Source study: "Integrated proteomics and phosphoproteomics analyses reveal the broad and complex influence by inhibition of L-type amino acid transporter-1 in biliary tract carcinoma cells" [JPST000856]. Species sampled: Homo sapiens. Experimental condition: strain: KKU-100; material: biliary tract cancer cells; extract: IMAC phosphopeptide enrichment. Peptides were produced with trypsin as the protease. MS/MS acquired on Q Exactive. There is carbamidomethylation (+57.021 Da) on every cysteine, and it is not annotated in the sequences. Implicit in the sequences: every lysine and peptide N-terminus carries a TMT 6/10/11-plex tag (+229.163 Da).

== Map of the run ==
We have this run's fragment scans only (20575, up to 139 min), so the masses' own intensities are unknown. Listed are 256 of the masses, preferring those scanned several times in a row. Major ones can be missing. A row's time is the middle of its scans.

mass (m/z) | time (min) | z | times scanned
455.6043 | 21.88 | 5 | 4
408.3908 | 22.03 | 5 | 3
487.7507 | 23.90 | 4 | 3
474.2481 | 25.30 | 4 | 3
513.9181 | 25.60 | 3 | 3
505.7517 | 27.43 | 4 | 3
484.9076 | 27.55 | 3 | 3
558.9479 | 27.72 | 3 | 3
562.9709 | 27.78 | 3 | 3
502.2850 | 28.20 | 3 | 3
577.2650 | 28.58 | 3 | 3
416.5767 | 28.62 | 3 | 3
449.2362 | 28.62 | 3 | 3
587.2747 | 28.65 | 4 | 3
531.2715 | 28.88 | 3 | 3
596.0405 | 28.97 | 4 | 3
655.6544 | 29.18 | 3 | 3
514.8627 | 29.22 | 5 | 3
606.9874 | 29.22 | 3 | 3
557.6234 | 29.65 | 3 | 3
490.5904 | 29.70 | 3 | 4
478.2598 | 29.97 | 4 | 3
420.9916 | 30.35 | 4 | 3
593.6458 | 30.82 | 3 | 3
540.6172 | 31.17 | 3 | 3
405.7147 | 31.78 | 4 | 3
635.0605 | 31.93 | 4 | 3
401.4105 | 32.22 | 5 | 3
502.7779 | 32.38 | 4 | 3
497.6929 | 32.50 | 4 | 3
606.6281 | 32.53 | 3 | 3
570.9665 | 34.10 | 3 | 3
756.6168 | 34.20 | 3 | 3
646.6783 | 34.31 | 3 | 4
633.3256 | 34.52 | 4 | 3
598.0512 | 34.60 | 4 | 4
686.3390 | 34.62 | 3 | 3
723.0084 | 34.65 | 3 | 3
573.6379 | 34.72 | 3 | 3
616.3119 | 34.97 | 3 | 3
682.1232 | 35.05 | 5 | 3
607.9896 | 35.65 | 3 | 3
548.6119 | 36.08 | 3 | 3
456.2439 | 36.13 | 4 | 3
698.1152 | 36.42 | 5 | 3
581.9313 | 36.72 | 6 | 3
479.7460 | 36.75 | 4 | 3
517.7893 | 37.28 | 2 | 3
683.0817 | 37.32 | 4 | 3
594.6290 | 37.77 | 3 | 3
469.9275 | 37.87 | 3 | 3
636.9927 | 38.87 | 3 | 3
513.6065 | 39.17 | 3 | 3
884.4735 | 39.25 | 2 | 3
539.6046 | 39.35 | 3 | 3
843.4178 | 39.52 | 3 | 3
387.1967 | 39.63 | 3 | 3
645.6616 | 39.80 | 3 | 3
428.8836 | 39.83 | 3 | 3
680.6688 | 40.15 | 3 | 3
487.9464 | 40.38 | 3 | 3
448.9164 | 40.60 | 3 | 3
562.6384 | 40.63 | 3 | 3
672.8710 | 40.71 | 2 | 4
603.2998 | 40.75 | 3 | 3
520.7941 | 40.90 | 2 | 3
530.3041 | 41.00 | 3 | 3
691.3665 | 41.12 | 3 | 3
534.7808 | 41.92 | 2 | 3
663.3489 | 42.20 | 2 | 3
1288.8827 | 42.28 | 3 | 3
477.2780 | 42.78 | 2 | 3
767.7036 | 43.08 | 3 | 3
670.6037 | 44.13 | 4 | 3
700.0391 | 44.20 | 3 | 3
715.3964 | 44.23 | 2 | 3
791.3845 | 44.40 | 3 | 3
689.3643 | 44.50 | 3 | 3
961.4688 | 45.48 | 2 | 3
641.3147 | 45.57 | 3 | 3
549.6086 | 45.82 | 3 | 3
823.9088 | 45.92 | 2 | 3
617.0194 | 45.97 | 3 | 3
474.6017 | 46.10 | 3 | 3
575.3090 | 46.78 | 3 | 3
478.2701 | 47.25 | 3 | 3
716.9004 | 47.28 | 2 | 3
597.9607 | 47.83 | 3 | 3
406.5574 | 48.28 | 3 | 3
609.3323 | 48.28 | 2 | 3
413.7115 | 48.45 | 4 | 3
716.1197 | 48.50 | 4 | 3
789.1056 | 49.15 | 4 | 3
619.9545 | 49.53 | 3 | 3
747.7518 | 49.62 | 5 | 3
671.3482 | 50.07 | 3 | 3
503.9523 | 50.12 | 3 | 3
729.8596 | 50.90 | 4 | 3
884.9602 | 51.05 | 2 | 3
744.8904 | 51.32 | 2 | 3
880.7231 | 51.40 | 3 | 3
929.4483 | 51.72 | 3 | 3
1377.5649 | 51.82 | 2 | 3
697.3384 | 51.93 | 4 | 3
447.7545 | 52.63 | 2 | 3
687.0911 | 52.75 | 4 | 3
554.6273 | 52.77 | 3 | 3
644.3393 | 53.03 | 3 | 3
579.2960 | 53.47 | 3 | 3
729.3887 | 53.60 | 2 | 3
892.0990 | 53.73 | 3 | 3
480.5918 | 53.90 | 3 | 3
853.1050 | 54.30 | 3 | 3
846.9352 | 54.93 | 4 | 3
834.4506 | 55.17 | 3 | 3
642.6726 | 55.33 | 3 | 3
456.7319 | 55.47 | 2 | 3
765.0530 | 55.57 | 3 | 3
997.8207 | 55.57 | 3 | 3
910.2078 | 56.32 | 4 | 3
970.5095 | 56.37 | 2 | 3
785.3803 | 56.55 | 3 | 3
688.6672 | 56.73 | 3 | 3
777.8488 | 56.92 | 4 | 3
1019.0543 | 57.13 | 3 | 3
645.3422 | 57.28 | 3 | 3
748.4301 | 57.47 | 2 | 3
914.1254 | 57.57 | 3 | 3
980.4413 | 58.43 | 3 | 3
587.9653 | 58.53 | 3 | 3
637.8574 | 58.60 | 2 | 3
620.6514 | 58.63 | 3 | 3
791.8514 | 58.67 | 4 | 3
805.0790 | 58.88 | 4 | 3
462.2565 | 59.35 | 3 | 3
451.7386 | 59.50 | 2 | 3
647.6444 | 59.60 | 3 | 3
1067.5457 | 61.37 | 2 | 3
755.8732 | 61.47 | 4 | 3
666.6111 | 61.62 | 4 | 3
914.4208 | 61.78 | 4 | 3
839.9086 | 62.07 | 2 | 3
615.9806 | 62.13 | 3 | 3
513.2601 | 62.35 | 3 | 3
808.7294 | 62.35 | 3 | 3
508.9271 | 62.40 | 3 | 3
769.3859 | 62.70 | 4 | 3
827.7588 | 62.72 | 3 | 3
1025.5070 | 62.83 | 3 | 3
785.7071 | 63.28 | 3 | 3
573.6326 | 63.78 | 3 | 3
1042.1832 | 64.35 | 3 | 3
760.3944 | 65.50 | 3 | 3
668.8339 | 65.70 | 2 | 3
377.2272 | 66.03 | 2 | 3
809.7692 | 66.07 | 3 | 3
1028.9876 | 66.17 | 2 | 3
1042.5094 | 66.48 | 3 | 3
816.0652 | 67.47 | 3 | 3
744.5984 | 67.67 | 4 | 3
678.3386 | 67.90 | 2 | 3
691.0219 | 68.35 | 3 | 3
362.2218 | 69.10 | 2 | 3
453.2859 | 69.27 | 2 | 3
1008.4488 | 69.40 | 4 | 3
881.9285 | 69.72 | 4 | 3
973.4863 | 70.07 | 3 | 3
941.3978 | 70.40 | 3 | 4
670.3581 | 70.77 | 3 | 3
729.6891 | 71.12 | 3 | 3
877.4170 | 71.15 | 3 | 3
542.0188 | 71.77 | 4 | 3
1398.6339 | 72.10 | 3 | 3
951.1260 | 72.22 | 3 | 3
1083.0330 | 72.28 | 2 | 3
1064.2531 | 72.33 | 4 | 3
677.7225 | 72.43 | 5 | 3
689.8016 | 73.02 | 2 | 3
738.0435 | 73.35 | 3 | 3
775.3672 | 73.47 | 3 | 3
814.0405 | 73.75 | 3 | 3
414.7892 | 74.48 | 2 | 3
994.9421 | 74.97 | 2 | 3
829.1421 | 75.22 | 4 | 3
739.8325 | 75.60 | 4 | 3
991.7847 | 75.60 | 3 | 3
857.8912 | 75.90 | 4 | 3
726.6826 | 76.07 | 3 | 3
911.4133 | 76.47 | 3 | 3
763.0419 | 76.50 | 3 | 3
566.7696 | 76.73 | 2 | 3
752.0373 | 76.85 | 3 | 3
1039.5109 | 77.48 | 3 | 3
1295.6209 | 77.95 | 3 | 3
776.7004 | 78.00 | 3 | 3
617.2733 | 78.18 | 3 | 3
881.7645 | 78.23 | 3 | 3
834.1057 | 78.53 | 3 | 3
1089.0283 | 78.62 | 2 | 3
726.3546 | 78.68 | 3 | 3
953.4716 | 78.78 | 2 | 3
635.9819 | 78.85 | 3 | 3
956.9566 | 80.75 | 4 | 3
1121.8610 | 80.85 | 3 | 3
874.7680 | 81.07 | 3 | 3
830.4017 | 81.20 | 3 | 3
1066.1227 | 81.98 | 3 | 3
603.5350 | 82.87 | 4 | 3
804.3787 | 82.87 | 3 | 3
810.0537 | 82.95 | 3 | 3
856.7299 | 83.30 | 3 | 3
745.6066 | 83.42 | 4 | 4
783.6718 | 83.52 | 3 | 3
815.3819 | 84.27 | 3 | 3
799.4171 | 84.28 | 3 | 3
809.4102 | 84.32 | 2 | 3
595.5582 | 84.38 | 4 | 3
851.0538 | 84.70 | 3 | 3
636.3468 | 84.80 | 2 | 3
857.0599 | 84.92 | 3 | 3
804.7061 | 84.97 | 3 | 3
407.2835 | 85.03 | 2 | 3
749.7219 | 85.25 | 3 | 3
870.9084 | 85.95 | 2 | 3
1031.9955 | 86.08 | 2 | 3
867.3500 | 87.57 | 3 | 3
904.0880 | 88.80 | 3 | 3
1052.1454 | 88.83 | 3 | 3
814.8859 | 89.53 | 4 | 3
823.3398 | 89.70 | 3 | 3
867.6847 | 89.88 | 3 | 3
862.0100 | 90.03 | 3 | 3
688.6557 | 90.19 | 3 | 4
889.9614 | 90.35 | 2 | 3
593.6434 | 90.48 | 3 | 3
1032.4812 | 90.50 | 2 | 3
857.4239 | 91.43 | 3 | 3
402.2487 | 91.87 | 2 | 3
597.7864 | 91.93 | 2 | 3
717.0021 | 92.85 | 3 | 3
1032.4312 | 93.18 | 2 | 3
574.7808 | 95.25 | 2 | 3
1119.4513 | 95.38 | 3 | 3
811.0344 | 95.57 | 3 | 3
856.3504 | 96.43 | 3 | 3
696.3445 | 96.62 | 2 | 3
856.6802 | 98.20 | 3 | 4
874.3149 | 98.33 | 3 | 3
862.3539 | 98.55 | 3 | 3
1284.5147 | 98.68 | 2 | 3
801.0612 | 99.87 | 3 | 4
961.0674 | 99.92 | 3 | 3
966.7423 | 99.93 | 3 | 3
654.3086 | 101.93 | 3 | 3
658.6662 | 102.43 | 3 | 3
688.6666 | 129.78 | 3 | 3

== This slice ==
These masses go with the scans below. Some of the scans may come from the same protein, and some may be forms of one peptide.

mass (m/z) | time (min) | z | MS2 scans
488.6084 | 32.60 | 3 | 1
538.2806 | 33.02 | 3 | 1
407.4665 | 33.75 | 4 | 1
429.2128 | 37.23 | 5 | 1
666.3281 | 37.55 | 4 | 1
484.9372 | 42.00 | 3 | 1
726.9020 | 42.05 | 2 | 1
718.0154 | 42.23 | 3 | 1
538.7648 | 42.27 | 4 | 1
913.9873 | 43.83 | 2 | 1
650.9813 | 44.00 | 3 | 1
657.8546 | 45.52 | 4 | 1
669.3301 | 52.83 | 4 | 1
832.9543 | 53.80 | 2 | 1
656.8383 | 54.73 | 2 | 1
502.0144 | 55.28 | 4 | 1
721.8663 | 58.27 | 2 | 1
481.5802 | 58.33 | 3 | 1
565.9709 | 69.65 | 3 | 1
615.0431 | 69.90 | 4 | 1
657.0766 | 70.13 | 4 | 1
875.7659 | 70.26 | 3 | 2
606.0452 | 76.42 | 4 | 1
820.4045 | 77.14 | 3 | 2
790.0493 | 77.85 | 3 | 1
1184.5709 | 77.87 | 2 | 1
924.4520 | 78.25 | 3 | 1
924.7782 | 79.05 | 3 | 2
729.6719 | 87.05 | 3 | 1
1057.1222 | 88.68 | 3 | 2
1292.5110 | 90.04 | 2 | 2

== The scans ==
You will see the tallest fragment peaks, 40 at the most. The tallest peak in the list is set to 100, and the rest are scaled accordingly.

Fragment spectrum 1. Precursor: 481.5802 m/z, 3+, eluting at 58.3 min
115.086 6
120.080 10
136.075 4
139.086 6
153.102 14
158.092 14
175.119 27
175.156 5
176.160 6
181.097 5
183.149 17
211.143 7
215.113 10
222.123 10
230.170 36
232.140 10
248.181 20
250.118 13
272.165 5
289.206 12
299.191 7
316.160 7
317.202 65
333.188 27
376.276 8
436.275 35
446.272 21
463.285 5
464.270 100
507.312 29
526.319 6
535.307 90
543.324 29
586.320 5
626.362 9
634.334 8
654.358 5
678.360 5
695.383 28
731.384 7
Matches:
#1 SFAPST(ph)PLTGR: fairly confident
#2 SFAPS(ph)TPLTGR: doubtful
Interpreted peaks under the best match:
y1 175.119
y2 232.140
y3 333.188
y4 446.272
y5 543.324
y5(2+) 272.165
b1 317.202
b2 464.270
b3 535.307
y1-NH3 158.092
y2-NH3 215.113
y3-NH3 316.160
y6-H3PO4 626.362
a1 289.206
a2 436.275
a3 507.312
int. PL-CO 183.149
int. PL 211.143
imm. F 120.080
whole tag 230.170

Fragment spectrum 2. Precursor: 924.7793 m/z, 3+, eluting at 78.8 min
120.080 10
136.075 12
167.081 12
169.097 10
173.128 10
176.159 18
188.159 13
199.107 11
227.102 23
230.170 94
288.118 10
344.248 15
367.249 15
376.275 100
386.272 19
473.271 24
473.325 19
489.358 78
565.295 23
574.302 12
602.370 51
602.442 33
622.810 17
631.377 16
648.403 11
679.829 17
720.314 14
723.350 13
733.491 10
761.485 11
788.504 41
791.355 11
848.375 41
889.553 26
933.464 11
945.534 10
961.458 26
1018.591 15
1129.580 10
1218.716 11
Matches:
#1 RVYLS(ph)DSDNNS(ph)LETGEILK via the M+1 peak: tentative
#2 RVYLS(ph)DS(ph)DNNSLETGEILK via the M+1 peak: doubtful
Interpreted peaks under the best match:
y1 376.275
y2 489.358
y3 602.442
y5 788.504
y6 889.553
y7 1018.591
b1 386.272
b3 648.403
b4 761.485
b3-NH3 631.377
b6-H3PO4 945.534
b6-H3PO4(2+) 473.271
b8-H3PO4(2+) 574.302
a4 733.491
int. ETG 288.118
imm. Y 136.075
whole tag 230.170

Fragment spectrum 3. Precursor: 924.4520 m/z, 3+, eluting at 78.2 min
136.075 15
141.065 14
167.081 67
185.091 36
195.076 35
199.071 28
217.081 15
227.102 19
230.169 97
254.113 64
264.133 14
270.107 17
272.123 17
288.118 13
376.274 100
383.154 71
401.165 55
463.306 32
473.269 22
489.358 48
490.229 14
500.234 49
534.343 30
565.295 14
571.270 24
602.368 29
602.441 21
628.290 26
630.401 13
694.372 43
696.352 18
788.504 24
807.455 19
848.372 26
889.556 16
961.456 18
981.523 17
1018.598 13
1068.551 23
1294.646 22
Matches:
#1 RVYLS(ph)DS(ph)DNNSLETGEILK: tentative
#2 RVYLS(ph)DSDNNS(ph)LETGEILK: doubtful
Interpreted peaks under the best match:
y1 376.274
y2 489.358
y3 602.441
y5 788.504
y6 889.556
y7 1018.598
b6-H3PO4(2+) 473.269
int. ETG-H2O 270.107
int. ETG 288.118
imm. Y 136.075
whole tag 230.169

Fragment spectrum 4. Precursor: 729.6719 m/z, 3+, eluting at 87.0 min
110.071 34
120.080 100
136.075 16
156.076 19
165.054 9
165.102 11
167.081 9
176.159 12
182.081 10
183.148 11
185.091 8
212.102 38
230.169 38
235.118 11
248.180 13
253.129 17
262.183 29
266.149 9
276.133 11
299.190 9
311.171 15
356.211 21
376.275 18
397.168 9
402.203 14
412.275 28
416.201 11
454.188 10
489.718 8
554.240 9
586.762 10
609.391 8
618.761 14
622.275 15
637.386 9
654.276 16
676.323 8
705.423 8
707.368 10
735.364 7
Matches:
#1 S(ph)LPSHM(ox)EEAPNVFQLY: confident
Interpreted peaks:
y1 182.081
b1 397.168
b5(2+) 416.201
b6(2+) 489.718
b7(2+) 554.240
b8(2+) 618.761
b9(2+) 654.276
b2-H3PO4 412.275
b4-H2O 676.323
int. PNV 311.171
imm. H 110.071
imm. F 120.080
imm. Y 136.075
whole tag 230.169

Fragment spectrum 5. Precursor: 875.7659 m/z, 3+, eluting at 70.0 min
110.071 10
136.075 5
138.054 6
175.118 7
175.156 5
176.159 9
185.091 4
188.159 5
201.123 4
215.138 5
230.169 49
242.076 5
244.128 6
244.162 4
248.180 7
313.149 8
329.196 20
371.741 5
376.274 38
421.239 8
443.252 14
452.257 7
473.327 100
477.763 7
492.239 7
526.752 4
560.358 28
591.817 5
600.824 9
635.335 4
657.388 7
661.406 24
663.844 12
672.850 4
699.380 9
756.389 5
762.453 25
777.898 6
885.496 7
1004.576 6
Matches:
#1 TRTS(ph)IDS(ph)IDSGVELTTSPK: doubtful
#2 TRTS(ph)IDSIDS(ph)GVELTTSPK: doubtful
#3 TRT(ph)SIDS(ph)IDSGVELTTSPK: doubtful
#4 TRT(ph)SIDSIDS(ph)GVELTTSPK: doubtful
Interpreted peaks under the best match:
y1 376.274
y2 473.327
y3 560.358
y4 661.406
y5 762.453
y7 1004.576
b2(2+) 244.162
b6(2+) 492.239
b4-H3PO4 657.388
b4-H3PO4(2+) 329.196
b6-H3PO4 885.496
b6-H3PO4(2+) 443.252
b7-H3PO4(2+) 526.752
int. SP 185.091
int. LT 215.138
int. SGV 244.128
whole tag 230.169

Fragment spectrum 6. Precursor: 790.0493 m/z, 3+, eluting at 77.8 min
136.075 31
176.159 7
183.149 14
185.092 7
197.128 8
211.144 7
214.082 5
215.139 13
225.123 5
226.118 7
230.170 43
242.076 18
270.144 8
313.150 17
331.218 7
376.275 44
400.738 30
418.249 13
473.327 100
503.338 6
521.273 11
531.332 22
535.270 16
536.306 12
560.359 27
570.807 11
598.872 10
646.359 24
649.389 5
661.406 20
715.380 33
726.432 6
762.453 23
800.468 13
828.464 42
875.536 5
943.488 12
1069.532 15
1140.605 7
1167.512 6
Matches:
#1 TSIDS(ph)IDS(ph)GVELTTSPK: confident
Interpreted peaks:
y1 376.275
y2 473.327
y3 560.359
y4 661.406
y5 762.453
y6 875.536
b1 331.218
b2 418.249
b3 531.332
b4 646.359
b5-H3PO4 715.380
b6-H3PO4 828.464
b7-H3PO4 943.488
b9-H3PO4 1167.512
a3 503.338
int. SP 185.092
int. LT-H2O 197.128
int. LT 215.139
whole tag 230.170

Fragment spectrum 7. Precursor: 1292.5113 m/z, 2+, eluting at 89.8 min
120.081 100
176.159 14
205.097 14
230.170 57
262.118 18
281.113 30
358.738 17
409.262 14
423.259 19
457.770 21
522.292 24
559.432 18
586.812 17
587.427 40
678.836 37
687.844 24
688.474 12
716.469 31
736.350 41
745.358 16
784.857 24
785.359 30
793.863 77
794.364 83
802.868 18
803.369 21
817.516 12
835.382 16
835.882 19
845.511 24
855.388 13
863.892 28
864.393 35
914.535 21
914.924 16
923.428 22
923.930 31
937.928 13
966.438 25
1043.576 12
Matches:
#1 KEES(ph)EES(ph)DDDM(ox)GFGLFD: fairly confident
Interpreted peaks:
y2 281.113
b1 587.427
b2 716.469
b3 845.511
b4-H3PO4 914.535
b5-H3PO4 1043.576
a1 559.432
a2 688.474
a3 817.516
int. GFG 262.118
imm. F 120.081
whole tag 230.170

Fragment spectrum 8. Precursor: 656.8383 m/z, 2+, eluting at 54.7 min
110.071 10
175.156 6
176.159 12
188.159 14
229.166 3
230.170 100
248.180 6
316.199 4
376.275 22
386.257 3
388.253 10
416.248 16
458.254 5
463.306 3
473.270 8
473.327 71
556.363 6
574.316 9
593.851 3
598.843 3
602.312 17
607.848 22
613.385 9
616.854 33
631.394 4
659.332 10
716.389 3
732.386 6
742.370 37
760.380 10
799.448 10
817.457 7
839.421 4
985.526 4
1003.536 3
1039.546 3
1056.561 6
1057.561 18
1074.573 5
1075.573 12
Matches:
#1 WGEGT(ph)PK: confident
Interpreted peaks:
y1 376.275
y2 473.327
b1 416.248
b2 473.270
b3 602.312
b4 659.332
y3-H3PO4 556.363
y4-H3PO4 613.385
y6-H3PO4 799.448
b5-H3PO4 742.370
b6-H3PO4 839.421
a1 388.253
a3 574.316
precursor-H3PO4(2+) 607.848
whole tag 230.170

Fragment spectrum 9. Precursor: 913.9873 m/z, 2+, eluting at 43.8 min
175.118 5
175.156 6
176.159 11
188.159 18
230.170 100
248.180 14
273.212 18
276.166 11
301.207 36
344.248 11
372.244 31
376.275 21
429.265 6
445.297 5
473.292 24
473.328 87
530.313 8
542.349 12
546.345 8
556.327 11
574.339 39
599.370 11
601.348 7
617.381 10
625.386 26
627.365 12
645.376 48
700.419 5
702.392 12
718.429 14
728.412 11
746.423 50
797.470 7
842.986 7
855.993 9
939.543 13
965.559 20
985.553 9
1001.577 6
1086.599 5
Matches:
#1 AATTATPAATTS(ph)PK: fairly confident
Interpreted peaks:
y1 376.275
y2 473.328
b1 301.207
b2 372.244
b3 473.292
b4 574.339
b5 645.376
b6 746.423
b9 985.553
b10 1086.599
y3-H3PO4 542.349
b4-H2O 556.327
b5-H2O 627.365
b6-H2O 728.412
a1 273.212
a2 344.248
a3 445.297
a4 546.345
a5 617.381
a6 718.429
whole tag 230.170

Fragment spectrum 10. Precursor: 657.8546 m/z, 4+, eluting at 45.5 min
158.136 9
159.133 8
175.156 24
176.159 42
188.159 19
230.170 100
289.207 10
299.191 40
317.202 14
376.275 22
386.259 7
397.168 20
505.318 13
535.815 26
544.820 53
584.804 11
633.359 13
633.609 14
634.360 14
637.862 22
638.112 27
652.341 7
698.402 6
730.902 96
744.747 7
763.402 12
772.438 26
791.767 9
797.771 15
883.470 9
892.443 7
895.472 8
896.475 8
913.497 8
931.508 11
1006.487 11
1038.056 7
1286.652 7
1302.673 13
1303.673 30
Matches:
#1 S(ph)PTKTDPKNEEEEK: fairly confident
Interpreted peaks:
y1 376.275
y2 505.318
y3 634.360
y4 763.402
y5 892.443
y6 1006.487
y8(2+) 730.902
y13(3+) 744.747
b1 397.168
b6(2+) 584.804
b6-H3PO4(2+) 535.815
precursor-H3PO4(4+) 633.359
int. PKNE 698.402
int. PTKTD 772.438
whole tag 230.170
precursor-H3PO4(4+) M+1 633.609

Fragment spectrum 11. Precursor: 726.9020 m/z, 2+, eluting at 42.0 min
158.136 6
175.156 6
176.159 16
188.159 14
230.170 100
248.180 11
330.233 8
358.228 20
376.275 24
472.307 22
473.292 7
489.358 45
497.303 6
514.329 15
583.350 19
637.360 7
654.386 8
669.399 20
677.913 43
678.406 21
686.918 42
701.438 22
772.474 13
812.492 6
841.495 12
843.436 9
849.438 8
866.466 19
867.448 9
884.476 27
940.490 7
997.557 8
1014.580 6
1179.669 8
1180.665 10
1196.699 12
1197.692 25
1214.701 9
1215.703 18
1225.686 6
Matches:
#1 QRS(ph)APDLK: confident
Interpreted peaks:
y1 376.275
y2 489.358
y4 701.438
y5 772.474
b1 358.228
b2 514.329
y6-H3PO4 841.495
b2-NH3 497.303
b3-H3PO4 583.350
b4-H3PO4 654.386
b6-H3PO4 866.466
a1 330.233
precursor-H3PO4(2+) 677.913
whole tag 230.170

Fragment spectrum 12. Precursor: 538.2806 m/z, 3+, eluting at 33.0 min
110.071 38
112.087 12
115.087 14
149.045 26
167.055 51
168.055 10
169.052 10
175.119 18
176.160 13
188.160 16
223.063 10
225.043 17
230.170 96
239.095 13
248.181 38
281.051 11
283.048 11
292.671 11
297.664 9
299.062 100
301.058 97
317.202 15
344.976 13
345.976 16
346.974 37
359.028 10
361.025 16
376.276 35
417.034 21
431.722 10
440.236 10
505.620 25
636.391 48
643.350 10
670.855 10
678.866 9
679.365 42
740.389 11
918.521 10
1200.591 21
Matches:
#1 SHT(ph)GERPYK: fairly confident
Interpreted peaks:
y1 376.276
y3 636.391
b1 317.202
b4-H3PO4(2+) 297.664
b6-H3PO4(2+) 440.236
precursor-H3PO4(3+) 505.620
imm. H 110.071
imm. R-NH3 112.087
whole tag 230.170

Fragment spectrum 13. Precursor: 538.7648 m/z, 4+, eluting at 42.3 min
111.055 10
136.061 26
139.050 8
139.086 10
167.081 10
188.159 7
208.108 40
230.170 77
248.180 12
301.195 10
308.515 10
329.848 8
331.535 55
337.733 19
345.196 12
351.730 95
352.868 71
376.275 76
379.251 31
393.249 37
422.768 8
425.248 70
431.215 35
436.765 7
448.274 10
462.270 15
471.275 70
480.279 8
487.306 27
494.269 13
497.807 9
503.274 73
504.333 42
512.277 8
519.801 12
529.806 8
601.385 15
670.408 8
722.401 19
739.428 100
Matches:
#1 DKM(ox)SS(ph)PPSS(ph)PQK: leaning
#2 DKM(ox)SS(ph)PPS(ph)SPQK: doubtful
#3 DKM(ox)S(ph)SPPSS(ph)PQK: doubtful
Interpreted peaks under the best match:
y1 376.275
y2 504.333
y3 601.385
y3(2+) 301.195
b1 345.196
b2(2+) 351.730
b3(2+) 425.248
y2-NH3 487.306
y4-H3PO4 670.408
b5-H3PO4(2+) 503.274
whole tag 230.170

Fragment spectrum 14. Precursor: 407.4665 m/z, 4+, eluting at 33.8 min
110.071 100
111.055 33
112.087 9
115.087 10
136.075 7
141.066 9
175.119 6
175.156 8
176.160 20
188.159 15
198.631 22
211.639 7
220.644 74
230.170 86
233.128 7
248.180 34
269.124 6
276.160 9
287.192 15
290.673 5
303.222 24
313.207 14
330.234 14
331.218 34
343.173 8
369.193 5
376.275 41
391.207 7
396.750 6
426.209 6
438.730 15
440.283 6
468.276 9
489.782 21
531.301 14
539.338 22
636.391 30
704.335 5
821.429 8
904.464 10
Matches:
#1 THT(ph)GERPYK: confident
Interpreted peaks:
y1 376.275
y2 539.338
y3 636.391
y4(2+) 396.750
y6(2+) 489.782
b1 331.218
b2 468.276
y7-H3PO4(2+) 531.301
b3-H3PO4(2+) 276.160
b5-H3PO4(2+) 369.193
a1 303.222
a2 440.283
int. GER 343.173
imm. H 110.071
imm. R-NH3 112.087
imm. Y 136.075
whole tag 230.170

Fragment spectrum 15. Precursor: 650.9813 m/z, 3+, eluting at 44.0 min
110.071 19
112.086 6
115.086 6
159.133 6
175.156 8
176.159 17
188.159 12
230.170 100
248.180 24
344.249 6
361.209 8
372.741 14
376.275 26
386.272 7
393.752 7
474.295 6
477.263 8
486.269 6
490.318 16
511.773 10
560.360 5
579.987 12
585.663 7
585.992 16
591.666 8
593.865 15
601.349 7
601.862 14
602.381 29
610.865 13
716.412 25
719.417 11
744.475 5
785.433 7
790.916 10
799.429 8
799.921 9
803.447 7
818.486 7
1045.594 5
Matches:
#1 MLRRS(ph)DS(ph)PENK: confident
Interpreted peaks:
y1 376.275
y2 490.318
y4 716.412
b1 361.209
b2 474.295
b4(2+) 393.752
y3-H2O 601.349
y5-H3PO4 785.433
imm. R-NH3 112.086
whole tag 230.170

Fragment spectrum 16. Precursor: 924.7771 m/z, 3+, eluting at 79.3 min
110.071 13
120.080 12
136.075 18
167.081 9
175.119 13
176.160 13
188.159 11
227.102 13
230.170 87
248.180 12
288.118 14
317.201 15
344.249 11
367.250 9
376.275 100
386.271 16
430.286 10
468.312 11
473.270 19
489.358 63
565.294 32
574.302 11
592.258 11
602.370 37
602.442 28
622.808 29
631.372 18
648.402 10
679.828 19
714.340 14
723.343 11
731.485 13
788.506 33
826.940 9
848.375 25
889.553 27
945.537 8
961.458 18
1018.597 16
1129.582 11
Matches:
#1 RVYLS(ph)DSDNNS(ph)LETGEILK via the M+1 peak: fairly confident
#2 RVYLS(ph)DS(ph)DNNSLETGEILK via the M+1 peak: doubtful
Interpreted peaks under the best match:
y1 376.275
y2 489.358
y3 602.442
y4 731.485
y5 788.506
y6 889.553
y7 1018.597
b1 386.271
b3 648.402
b2-NH3 468.312
b3-NH3 631.372
b6-H3PO4 945.537
b6-H3PO4(2+) 473.270
b8-H3PO4(2+) 574.302
int. ETG 288.118
imm. Y 136.075
whole tag 230.170

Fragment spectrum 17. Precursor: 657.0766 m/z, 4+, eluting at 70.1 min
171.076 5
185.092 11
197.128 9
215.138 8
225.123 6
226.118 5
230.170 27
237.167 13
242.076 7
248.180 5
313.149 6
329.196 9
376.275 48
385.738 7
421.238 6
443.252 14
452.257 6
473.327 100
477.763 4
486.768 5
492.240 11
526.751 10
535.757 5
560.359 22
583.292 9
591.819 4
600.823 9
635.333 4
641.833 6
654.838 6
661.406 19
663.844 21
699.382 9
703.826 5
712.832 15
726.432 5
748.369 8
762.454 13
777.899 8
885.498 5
Matches:
#1 TRTS(ph)IDSIDS(ph)GVELTTSPK: tentative
#2 T(ph)RTSIDSIDS(ph)GVELTTSPK: doubtful
#3 TRT(ph)SIDSIDS(ph)GVELTTSPK: doubtful
Interpreted peaks under the best match:
y1 376.275
y2 473.327
y2(2+) 237.167
y3 560.359
y4 661.406
y5 762.454
b6(2+) 492.240
b7(2+) 535.757
b4-H3PO4(2+) 329.196
b5-H3PO4(2+) 385.738
b6-H3PO4 885.498
b6-H3PO4(2+) 443.252
b7-H3PO4(2+) 486.768
b7-H2O(2+) 526.751
b8-H2O(2+) 583.292
b9-H3PO4(2+) 600.823
b11-H3PO4(2+) 712.832
int. SP 185.092
int. LT-H2O 197.128
int. LT 215.138
whole tag 230.170

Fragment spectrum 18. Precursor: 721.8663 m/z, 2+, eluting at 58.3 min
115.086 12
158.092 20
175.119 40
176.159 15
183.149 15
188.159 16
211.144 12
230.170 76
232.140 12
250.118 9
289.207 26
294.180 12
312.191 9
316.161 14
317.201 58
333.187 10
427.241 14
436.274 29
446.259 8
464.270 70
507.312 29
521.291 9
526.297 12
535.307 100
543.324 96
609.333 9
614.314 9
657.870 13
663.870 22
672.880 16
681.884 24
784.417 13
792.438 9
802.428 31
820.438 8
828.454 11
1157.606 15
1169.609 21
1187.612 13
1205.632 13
The same neutral mass as scan 1, at another charge and at about the same time. Recurring here: scan 1's b1, b2, b3, y1, y2, y3 and y5.
Matches:
#1 SFAPST(ph)PLTGR: leaning
#2 SFAPS(ph)TPLTGR: doubtful
Interpreted peaks under the best match:
y1 175.119
y2 232.140
y3 333.187
y5 543.324
b1 317.201
b2 464.270
b3 535.307
y1-NH3 158.092
y3-NH3 316.161
y5-NH3 526.297
b2-H2O 446.259
b6-H3PO4 802.428
a1 289.207
a2 436.274
a3 507.312
precursor-H3PO4(2+) 672.880
int. PL-CO 183.149
int. PL 211.144
int. PLT-H2O 294.180
int. PLT 312.191
whole tag 230.170

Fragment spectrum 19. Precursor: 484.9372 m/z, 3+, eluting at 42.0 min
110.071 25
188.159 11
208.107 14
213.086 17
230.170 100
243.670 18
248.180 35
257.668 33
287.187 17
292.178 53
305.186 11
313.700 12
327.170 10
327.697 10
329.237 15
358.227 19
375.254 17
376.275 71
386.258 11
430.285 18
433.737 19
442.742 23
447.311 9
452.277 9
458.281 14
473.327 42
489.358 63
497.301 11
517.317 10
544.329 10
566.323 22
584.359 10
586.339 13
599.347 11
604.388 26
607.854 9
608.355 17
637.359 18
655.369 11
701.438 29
The same neutral mass as scan 11, in a different charge state and at about the same time. The peaks in common include that scan's b1, y1, y2 and y4.
Matches:
#1 QRS(ph)APDLK: confident
Interpreted peaks:
y1 376.275
y2 489.358
y3 604.388
y4 701.438
b1 358.227
b2(2+) 257.668
b2-NH3 497.301
b3-H3PO4(2+) 292.178
b4-H3PO4(2+) 327.697
b6-H3PO4(2+) 433.737
precursor-H3PO4(3+) 452.277
whole tag 230.170

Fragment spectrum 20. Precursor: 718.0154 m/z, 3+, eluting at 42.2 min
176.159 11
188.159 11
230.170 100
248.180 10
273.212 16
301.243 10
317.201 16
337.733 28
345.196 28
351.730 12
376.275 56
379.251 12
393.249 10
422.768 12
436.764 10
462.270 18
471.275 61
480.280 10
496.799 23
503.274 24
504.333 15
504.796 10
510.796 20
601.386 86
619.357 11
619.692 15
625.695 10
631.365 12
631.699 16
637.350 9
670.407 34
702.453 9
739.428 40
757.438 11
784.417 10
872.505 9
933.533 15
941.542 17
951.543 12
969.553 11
Matches:
#1 DKM(ox)SS(ph)PPSS(ph)PQK: leaning
#2 DKM(ox)S(ph)SPPSS(ph)PQK: doubtful
Interpreted peaks under the best match:
y1 376.275
y2 504.333
y3 601.386
b1 345.196
b2 702.453
b2(2+) 351.730
y4-H3PO4 670.407
y5-H3PO4 757.438
y7-H3PO4 951.543
b5-H3PO4(2+) 503.274
a1 317.201
whole tag 230.170

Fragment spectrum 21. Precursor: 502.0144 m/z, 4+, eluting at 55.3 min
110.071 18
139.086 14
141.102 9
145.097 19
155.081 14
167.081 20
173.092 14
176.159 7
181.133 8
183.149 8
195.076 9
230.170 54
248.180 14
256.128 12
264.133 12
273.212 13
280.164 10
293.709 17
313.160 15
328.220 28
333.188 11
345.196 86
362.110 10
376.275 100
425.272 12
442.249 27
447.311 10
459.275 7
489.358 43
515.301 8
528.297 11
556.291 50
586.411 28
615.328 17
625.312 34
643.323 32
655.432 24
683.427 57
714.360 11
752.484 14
Matches:
#1 DPNSATATAPPS(ph)PLK: confident
Interpreted peaks:
y1 376.275
y2 489.358
y3 586.411
y3(2+) 293.709
b1 345.196
b2 442.249
b3 556.291
b4 643.323
b5 714.360
y4-H3PO4 655.432
y4-H3PO4(2+) 328.220
y5-H3PO4 752.484
y6-H3PO4(2+) 425.272
b4-H2O 625.312
a3 528.297
a4 615.328
int. AT-CO 145.097
int. AT-H2O 155.081
int. AT 173.092
int. PPS(ph) 362.110
whole tag 230.170

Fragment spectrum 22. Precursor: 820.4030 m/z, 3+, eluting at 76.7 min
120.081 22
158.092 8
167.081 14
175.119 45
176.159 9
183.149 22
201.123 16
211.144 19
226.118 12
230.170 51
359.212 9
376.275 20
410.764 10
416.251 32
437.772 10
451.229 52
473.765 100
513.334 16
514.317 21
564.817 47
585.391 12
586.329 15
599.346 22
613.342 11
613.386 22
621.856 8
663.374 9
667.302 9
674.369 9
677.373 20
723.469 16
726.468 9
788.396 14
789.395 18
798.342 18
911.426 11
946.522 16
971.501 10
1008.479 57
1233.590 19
Matches:
#1 EKDDLS(ph)PQPLMTDFER: confident
Interpreted peaks:
y1 175.119
y3 451.229
y3(2+) 226.118
y5 667.302
y6 798.342
y7 911.426
y8 1008.479
y10 1233.590
b1 359.212
b3(2+) 416.251
b4 946.522
b4(2+) 473.765
y1-NH3 158.092
b6-H3PO4(2+) 564.817
b7-H3PO4(2+) 613.342
b8-H3PO4(2+) 677.373
int. PL-CO 183.149
int. PL 211.144
imm. F 120.081
whole tag 230.170

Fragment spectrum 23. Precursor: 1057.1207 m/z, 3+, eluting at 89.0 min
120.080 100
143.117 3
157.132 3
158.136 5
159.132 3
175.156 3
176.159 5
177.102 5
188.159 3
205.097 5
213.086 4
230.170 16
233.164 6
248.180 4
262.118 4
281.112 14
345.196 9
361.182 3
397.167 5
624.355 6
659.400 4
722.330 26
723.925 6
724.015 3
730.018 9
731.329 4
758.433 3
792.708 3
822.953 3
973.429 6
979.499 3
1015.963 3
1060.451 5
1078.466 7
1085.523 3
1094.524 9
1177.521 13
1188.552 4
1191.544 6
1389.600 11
Matches:
#1 DEKKEES(ph)EES(ph)DDDMGFGLFD: fairly confident
Interpreted peaks:
y2 281.112
b1 345.196
b5(2+) 659.400
b6(2+) 723.925
b7-H3PO4(2+) 758.433
b8-H3PO4(2+) 822.953
int. GF-CO 177.102
int. GF 205.097
int. GFG 262.118
imm. F 120.080
whole tag 230.170

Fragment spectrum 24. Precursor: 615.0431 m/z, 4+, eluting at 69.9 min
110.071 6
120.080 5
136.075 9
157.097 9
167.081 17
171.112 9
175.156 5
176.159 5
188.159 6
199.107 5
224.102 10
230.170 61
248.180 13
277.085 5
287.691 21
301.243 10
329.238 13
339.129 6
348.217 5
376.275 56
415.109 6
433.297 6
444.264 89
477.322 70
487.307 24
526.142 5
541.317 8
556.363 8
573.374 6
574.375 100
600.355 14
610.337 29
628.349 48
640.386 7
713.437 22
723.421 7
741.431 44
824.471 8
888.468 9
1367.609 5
Matches:
#1 VDPSLM(ox)EDSDDGPS(ph)LPTK: tentative
#2 VDPSLM(ox)EDS(ph)DDGPSLPTK: tentative
Interpreted peaks under the best match:
y1 376.275
y2 477.322
y3 574.375
y3(2+) 287.691
b1 329.238
b2 444.264
b3 541.317
b4 628.349
b5 741.431
b6 888.468
y3-H2O 556.363
b4-H2O 610.337
b5-H2O 723.421
b6-CH4SO 824.471
a1 301.243
a4 600.355
a5 713.437
int. PT-CO 171.112
int. PT 199.107
int. M(ox)E 277.085
whole tag 230.170

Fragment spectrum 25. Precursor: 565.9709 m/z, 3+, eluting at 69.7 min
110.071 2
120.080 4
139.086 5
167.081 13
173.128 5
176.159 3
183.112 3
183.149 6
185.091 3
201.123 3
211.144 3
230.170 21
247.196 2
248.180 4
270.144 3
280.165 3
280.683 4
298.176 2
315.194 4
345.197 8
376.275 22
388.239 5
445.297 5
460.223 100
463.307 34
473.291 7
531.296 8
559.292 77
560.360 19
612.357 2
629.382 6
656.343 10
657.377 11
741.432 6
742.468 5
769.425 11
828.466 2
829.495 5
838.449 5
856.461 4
Matches: no confident match

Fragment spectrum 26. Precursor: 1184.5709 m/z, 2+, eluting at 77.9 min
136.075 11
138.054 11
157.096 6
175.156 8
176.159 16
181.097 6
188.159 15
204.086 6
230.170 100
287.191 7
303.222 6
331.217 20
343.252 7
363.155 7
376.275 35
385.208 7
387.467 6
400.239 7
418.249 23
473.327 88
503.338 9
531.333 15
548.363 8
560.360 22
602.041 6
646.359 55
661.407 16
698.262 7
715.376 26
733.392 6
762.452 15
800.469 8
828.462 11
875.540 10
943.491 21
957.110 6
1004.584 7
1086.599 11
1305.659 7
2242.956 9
The same neutral mass as scan 6, at another charge and at about the same time. Recurring here: scan 6's b3, b4, y1, y2, y3, y4, y5 and y6.
Matches:
#1 TSIDS(ph)IDS(ph)GVELTTSPK: confident
Interpreted peaks:
y1 376.275
y2 473.327
y3 560.360
y4 661.407
y5 762.452
y6 875.540
y7 1004.584
b1 331.217
b2 418.249
b3 531.333
b4 646.359
b2-H2O 400.239
b5-H3PO4 715.376
b6-H3PO4 828.462
b7-H3PO4 943.491
a1 303.222
a3 503.338
int. GV 157.096
whole tag 230.170

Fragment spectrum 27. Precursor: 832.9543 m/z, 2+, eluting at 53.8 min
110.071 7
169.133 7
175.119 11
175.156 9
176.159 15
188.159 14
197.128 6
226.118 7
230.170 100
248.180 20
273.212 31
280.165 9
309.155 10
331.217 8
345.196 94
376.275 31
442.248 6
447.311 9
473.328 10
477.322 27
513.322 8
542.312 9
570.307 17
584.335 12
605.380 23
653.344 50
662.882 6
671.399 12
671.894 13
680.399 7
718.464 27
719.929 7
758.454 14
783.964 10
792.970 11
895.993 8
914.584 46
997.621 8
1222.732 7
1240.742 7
Matches:
#1 DPQT(ph)PVLQTK: confident
Interpreted peaks:
y1 376.275
y2 477.322
y3 605.380
y4 718.464
y6 914.584
b1 345.196
b2 442.248
b3 570.307
y7-H3PO4 997.621
y9-H3PO4 1222.732
b4-H3PO4 653.344
a3 542.312
precursor-H3PO4(2+) 783.964
int. PV-CO 169.133
int. PV 197.128
int. PQ 226.118
whole tag 230.170

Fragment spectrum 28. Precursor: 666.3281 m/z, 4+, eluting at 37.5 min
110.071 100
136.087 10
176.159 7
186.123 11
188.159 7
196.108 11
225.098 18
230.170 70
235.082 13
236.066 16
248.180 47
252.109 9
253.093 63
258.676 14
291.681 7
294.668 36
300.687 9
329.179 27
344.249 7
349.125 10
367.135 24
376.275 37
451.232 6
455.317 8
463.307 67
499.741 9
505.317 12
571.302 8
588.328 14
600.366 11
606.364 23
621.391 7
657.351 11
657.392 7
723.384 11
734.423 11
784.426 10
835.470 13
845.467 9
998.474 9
Matches:
#1 RSDS(ph)PENKYSDSTGHSK: fairly confident
Interpreted peaks:
y1 376.275
y2 463.307
y3 600.366
y3(2+) 300.687
y4 657.392
y6 845.467
y10(2+) 784.426
b3 588.328
b3(2+) 294.668
y3-H2O(2+) 291.681
b3-NH3 571.302
b4-H3PO4 657.351
b4-H3PO4(2+) 329.179
int. HS 225.098
int. KYSD 723.384
imm. H 110.071
whole tag 230.170

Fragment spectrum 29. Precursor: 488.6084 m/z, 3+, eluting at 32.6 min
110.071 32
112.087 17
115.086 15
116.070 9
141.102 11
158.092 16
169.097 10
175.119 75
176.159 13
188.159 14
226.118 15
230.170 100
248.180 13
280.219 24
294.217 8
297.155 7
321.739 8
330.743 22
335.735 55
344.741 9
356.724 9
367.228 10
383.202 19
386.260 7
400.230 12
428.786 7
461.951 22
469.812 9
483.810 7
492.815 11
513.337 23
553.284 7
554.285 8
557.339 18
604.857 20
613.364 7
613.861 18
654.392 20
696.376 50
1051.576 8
Matches:
#1 KT(ph)PAQPQR: confident
Interpreted peaks:
y1 175.119
y3 400.230
y6 696.376
b1(2+) 294.217
y1-NH3 158.092
y3-NH3 383.202
b2-H3PO4(2+) 335.735
b5-H3PO4(2+) 483.810
int. PAQ 297.155
imm. R-NH3 112.087
whole tag 230.170

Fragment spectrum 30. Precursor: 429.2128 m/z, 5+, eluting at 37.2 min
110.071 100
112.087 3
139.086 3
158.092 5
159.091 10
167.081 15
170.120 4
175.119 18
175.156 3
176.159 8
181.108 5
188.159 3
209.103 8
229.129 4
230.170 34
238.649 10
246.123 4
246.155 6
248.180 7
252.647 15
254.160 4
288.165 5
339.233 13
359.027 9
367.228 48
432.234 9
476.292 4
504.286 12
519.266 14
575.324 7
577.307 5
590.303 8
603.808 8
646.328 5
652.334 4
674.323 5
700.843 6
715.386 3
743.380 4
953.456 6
Matches:
#1 HHAPS(ph)PPRPEHASWAR: confident
Interpreted peaks:
y1 175.119
y2 246.155
y3 432.234
y4 519.266
y5 590.303
y8 953.456
y10(2+) 603.808
y11(2+) 652.334
b1 367.228
b2 504.286
b2(2+) 252.647
b3 575.324
b3(2+) 288.165
y1-NH3 158.092
y2-NH3 229.129
a1 339.233
a2 476.292
int. HA-CO 181.108
int. HA 209.103
int. PR 254.160
int. PPRPE 577.307
imm. H 110.071
imm. R-NH3 112.087
imm. W 159.091
whole tag 230.170

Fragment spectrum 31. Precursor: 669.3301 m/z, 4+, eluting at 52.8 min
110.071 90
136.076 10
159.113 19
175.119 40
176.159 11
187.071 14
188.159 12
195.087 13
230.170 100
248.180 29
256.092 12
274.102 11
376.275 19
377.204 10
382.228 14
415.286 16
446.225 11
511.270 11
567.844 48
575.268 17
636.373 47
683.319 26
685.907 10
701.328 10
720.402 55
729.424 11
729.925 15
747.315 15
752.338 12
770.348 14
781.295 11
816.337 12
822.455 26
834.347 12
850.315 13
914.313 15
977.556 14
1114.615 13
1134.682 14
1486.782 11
Matches:
#1 M(ox)S(ph)EGDSVGESVHGKPSVVYR: confident
Interpreted peaks:
y1 175.119
y6 720.402
y8 1134.682
y8(2+) 567.844
y9(2+) 636.373
y10(2+) 685.907
y11(2+) 729.424
y13(2+) 822.455
b1 377.204
b2-H3PO4 446.225
b3-H3PO4 575.268
b5-H3PO4 747.315
b5-CH4SO 781.295
b6-H3PO4 834.347
b6-H2O 914.313
int. EG 187.071
int. HG 195.087
int. GES-H2O 256.092
int. GES 274.102
int. GK 415.286
imm. H 110.071
imm. Y 136.076
whole tag 230.170
y11(2+) M+1 729.925

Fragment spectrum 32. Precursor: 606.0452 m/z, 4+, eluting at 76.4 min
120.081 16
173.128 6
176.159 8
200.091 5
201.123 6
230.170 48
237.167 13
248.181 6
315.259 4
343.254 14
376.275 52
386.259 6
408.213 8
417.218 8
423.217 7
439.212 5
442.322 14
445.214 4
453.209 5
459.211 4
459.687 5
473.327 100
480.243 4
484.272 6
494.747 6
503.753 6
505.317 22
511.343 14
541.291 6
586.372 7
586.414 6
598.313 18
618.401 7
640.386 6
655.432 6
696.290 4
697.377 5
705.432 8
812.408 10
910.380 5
Matches:
#1 ANS(ph)GGVDLDSSGEFASIEK: confident
Interpreted peaks:
y1 376.275
y2 505.317
y3 618.401
y4 705.432
b5 696.290
b7 910.380
b3-H3PO4 484.272
b4-H3PO4 541.291
b5-H3PO4 598.313
b6-H3PO4 697.377
b7-H3PO4 812.408
imm. F 120.081
whole tag 230.170

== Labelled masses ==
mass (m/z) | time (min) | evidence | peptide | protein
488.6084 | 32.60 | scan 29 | KT(ph)PAQPQR | TPX2
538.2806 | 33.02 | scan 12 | SHT(ph)GERPYK | RREB1 (or a close relative)
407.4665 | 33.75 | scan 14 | THT(ph)GERPYK | a variant or close relative of RREB1
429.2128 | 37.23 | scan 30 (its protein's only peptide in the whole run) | HHAPS(ph)PPRPEHASWAR | FHIP1B (rests on one peptide)
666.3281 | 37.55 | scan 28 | RSDS(ph)PENKYSDSTGHSK | WAC
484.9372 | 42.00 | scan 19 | QRS(ph)APDLK | KIF1C
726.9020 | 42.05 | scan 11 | QRS(ph)APDLK | KIF1C
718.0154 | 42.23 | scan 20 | DKM(ox)SS(ph)PPSS(ph)PQK (site uncertain) | FNDC3A
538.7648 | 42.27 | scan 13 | DKM(ox)SS(ph)PPSS(ph)PQK (site uncertain) | FNDC3A
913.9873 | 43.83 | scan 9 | AATTATPAATTS(ph)PK | RREB1
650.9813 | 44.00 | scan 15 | MLRRS(ph)DS(ph)PENK | WAC
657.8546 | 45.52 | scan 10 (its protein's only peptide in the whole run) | S(ph)PTKTDPKNEEEEK | ZNF326 (rests on one peptide)
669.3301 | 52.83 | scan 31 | M(ox)S(ph)EGDSVGESVHGKPSVVYR | RER1
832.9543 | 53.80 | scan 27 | DPQT(ph)PVLQTK | TPX2
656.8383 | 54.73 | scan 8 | WGEGT(ph)PK | FNDC3A
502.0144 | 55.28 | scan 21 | DPNSATATAPPS(ph)PLK | RREB1
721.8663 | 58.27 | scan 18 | SFAPST(ph)PLTGR (site uncertain) | RBL1
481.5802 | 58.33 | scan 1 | SFAPST(ph)PLTGR (site uncertain) | RBL1
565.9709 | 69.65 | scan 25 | unknown | -
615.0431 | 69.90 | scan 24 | VDPSLM(ox)EDSDDGPS(ph)LPTK (site uncertain) | RER1
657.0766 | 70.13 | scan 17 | TRTS(ph)IDSIDS(ph)GVELTTSPK (site uncertain) | SLC16A6
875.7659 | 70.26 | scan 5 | TRTS(ph)IDS(ph)IDSGVELTTSPK (site uncertain) | SLC16A6
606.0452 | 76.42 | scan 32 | ANS(ph)GGVDLDSSGEFASIEK | RREB1
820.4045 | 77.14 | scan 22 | EKDDLS(ph)PQPLMTDFER | VPS13D
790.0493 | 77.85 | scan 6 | TSIDS(ph)IDS(ph)GVELTTSPK | SLC16A6
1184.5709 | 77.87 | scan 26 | TSIDS(ph)IDS(ph)GVELTTSPK | SLC16A6
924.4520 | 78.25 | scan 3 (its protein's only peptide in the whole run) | RVYLS(ph)DS(ph)DNNSLETGEILK (only a guess) | BRWD1, if the peptide is right (rests on one peptide)
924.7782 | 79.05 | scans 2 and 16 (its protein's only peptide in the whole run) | RVYLS(ph)DSDNNS(ph)LETGEILK via the M+1 peak (site uncertain) | BRWD1 (rests on one peptide)
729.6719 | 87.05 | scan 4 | S(ph)LPSHM(ox)EEAPNVFQLY | VPS13D
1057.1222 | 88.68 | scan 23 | DEKKEES(ph)EES(ph)DDDMGFGLFD | RPLP2
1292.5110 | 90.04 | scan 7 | KEES(ph)EES(ph)DDDM(ox)GFGLFD | RPLP2 (or a close relative)

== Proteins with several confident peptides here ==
- Scans 4 and 22: 2 peptides of Intermembrane lipid transfer protein VPS13D (VPS13D, Q5THJ4). These scans cover residues 1133-1148 and 1724-1739 of its 4388 residues.
- Scans 5, 6, 17 and 26: 2 peptides of Monocarboxylate transporter 7 (SLC16A6, O15403). These scans cover residues 231-249 of its 523 residues.
- Scans 7 and 23: 2 peptides of Large ribosomal subunit protein P2 (RPLP2, P05387). These scans cover residues 96-115 of its 115 residues. 1 of the peptides could also come from a close relative.
- Scans 8, 13 and 20: 2 peptides of Fibronectin type-III domain-containing protein 3A (FNDC3A, Q9Y2H6). These scans cover residues 199-210 and 971-977 of its 1198 residues.
- Scans 9, 12, 14, 21 and 32: 5 peptides of Ras-responsive element-binding protein 1 (RREB1, Q92766) or of its close relatives.
- Scans 15 and 28: 2 peptides of WW domain-containing adapter protein with coiled-coil (WAC, Q9BTA9). These scans cover residues 58-77 of its 647 residues.
- Scans 24 and 31: 2 peptides of Protein RER1 (RER1, O15258). These scans cover residues 1-20 and 87-104 of its 196 residues.
- Scans 27 and 29: 2 peptides of Targeting protein for Xklp2 (TPX2, Q9ULW0). These scans cover residues 112-119 and 366-375 of its 747 residues.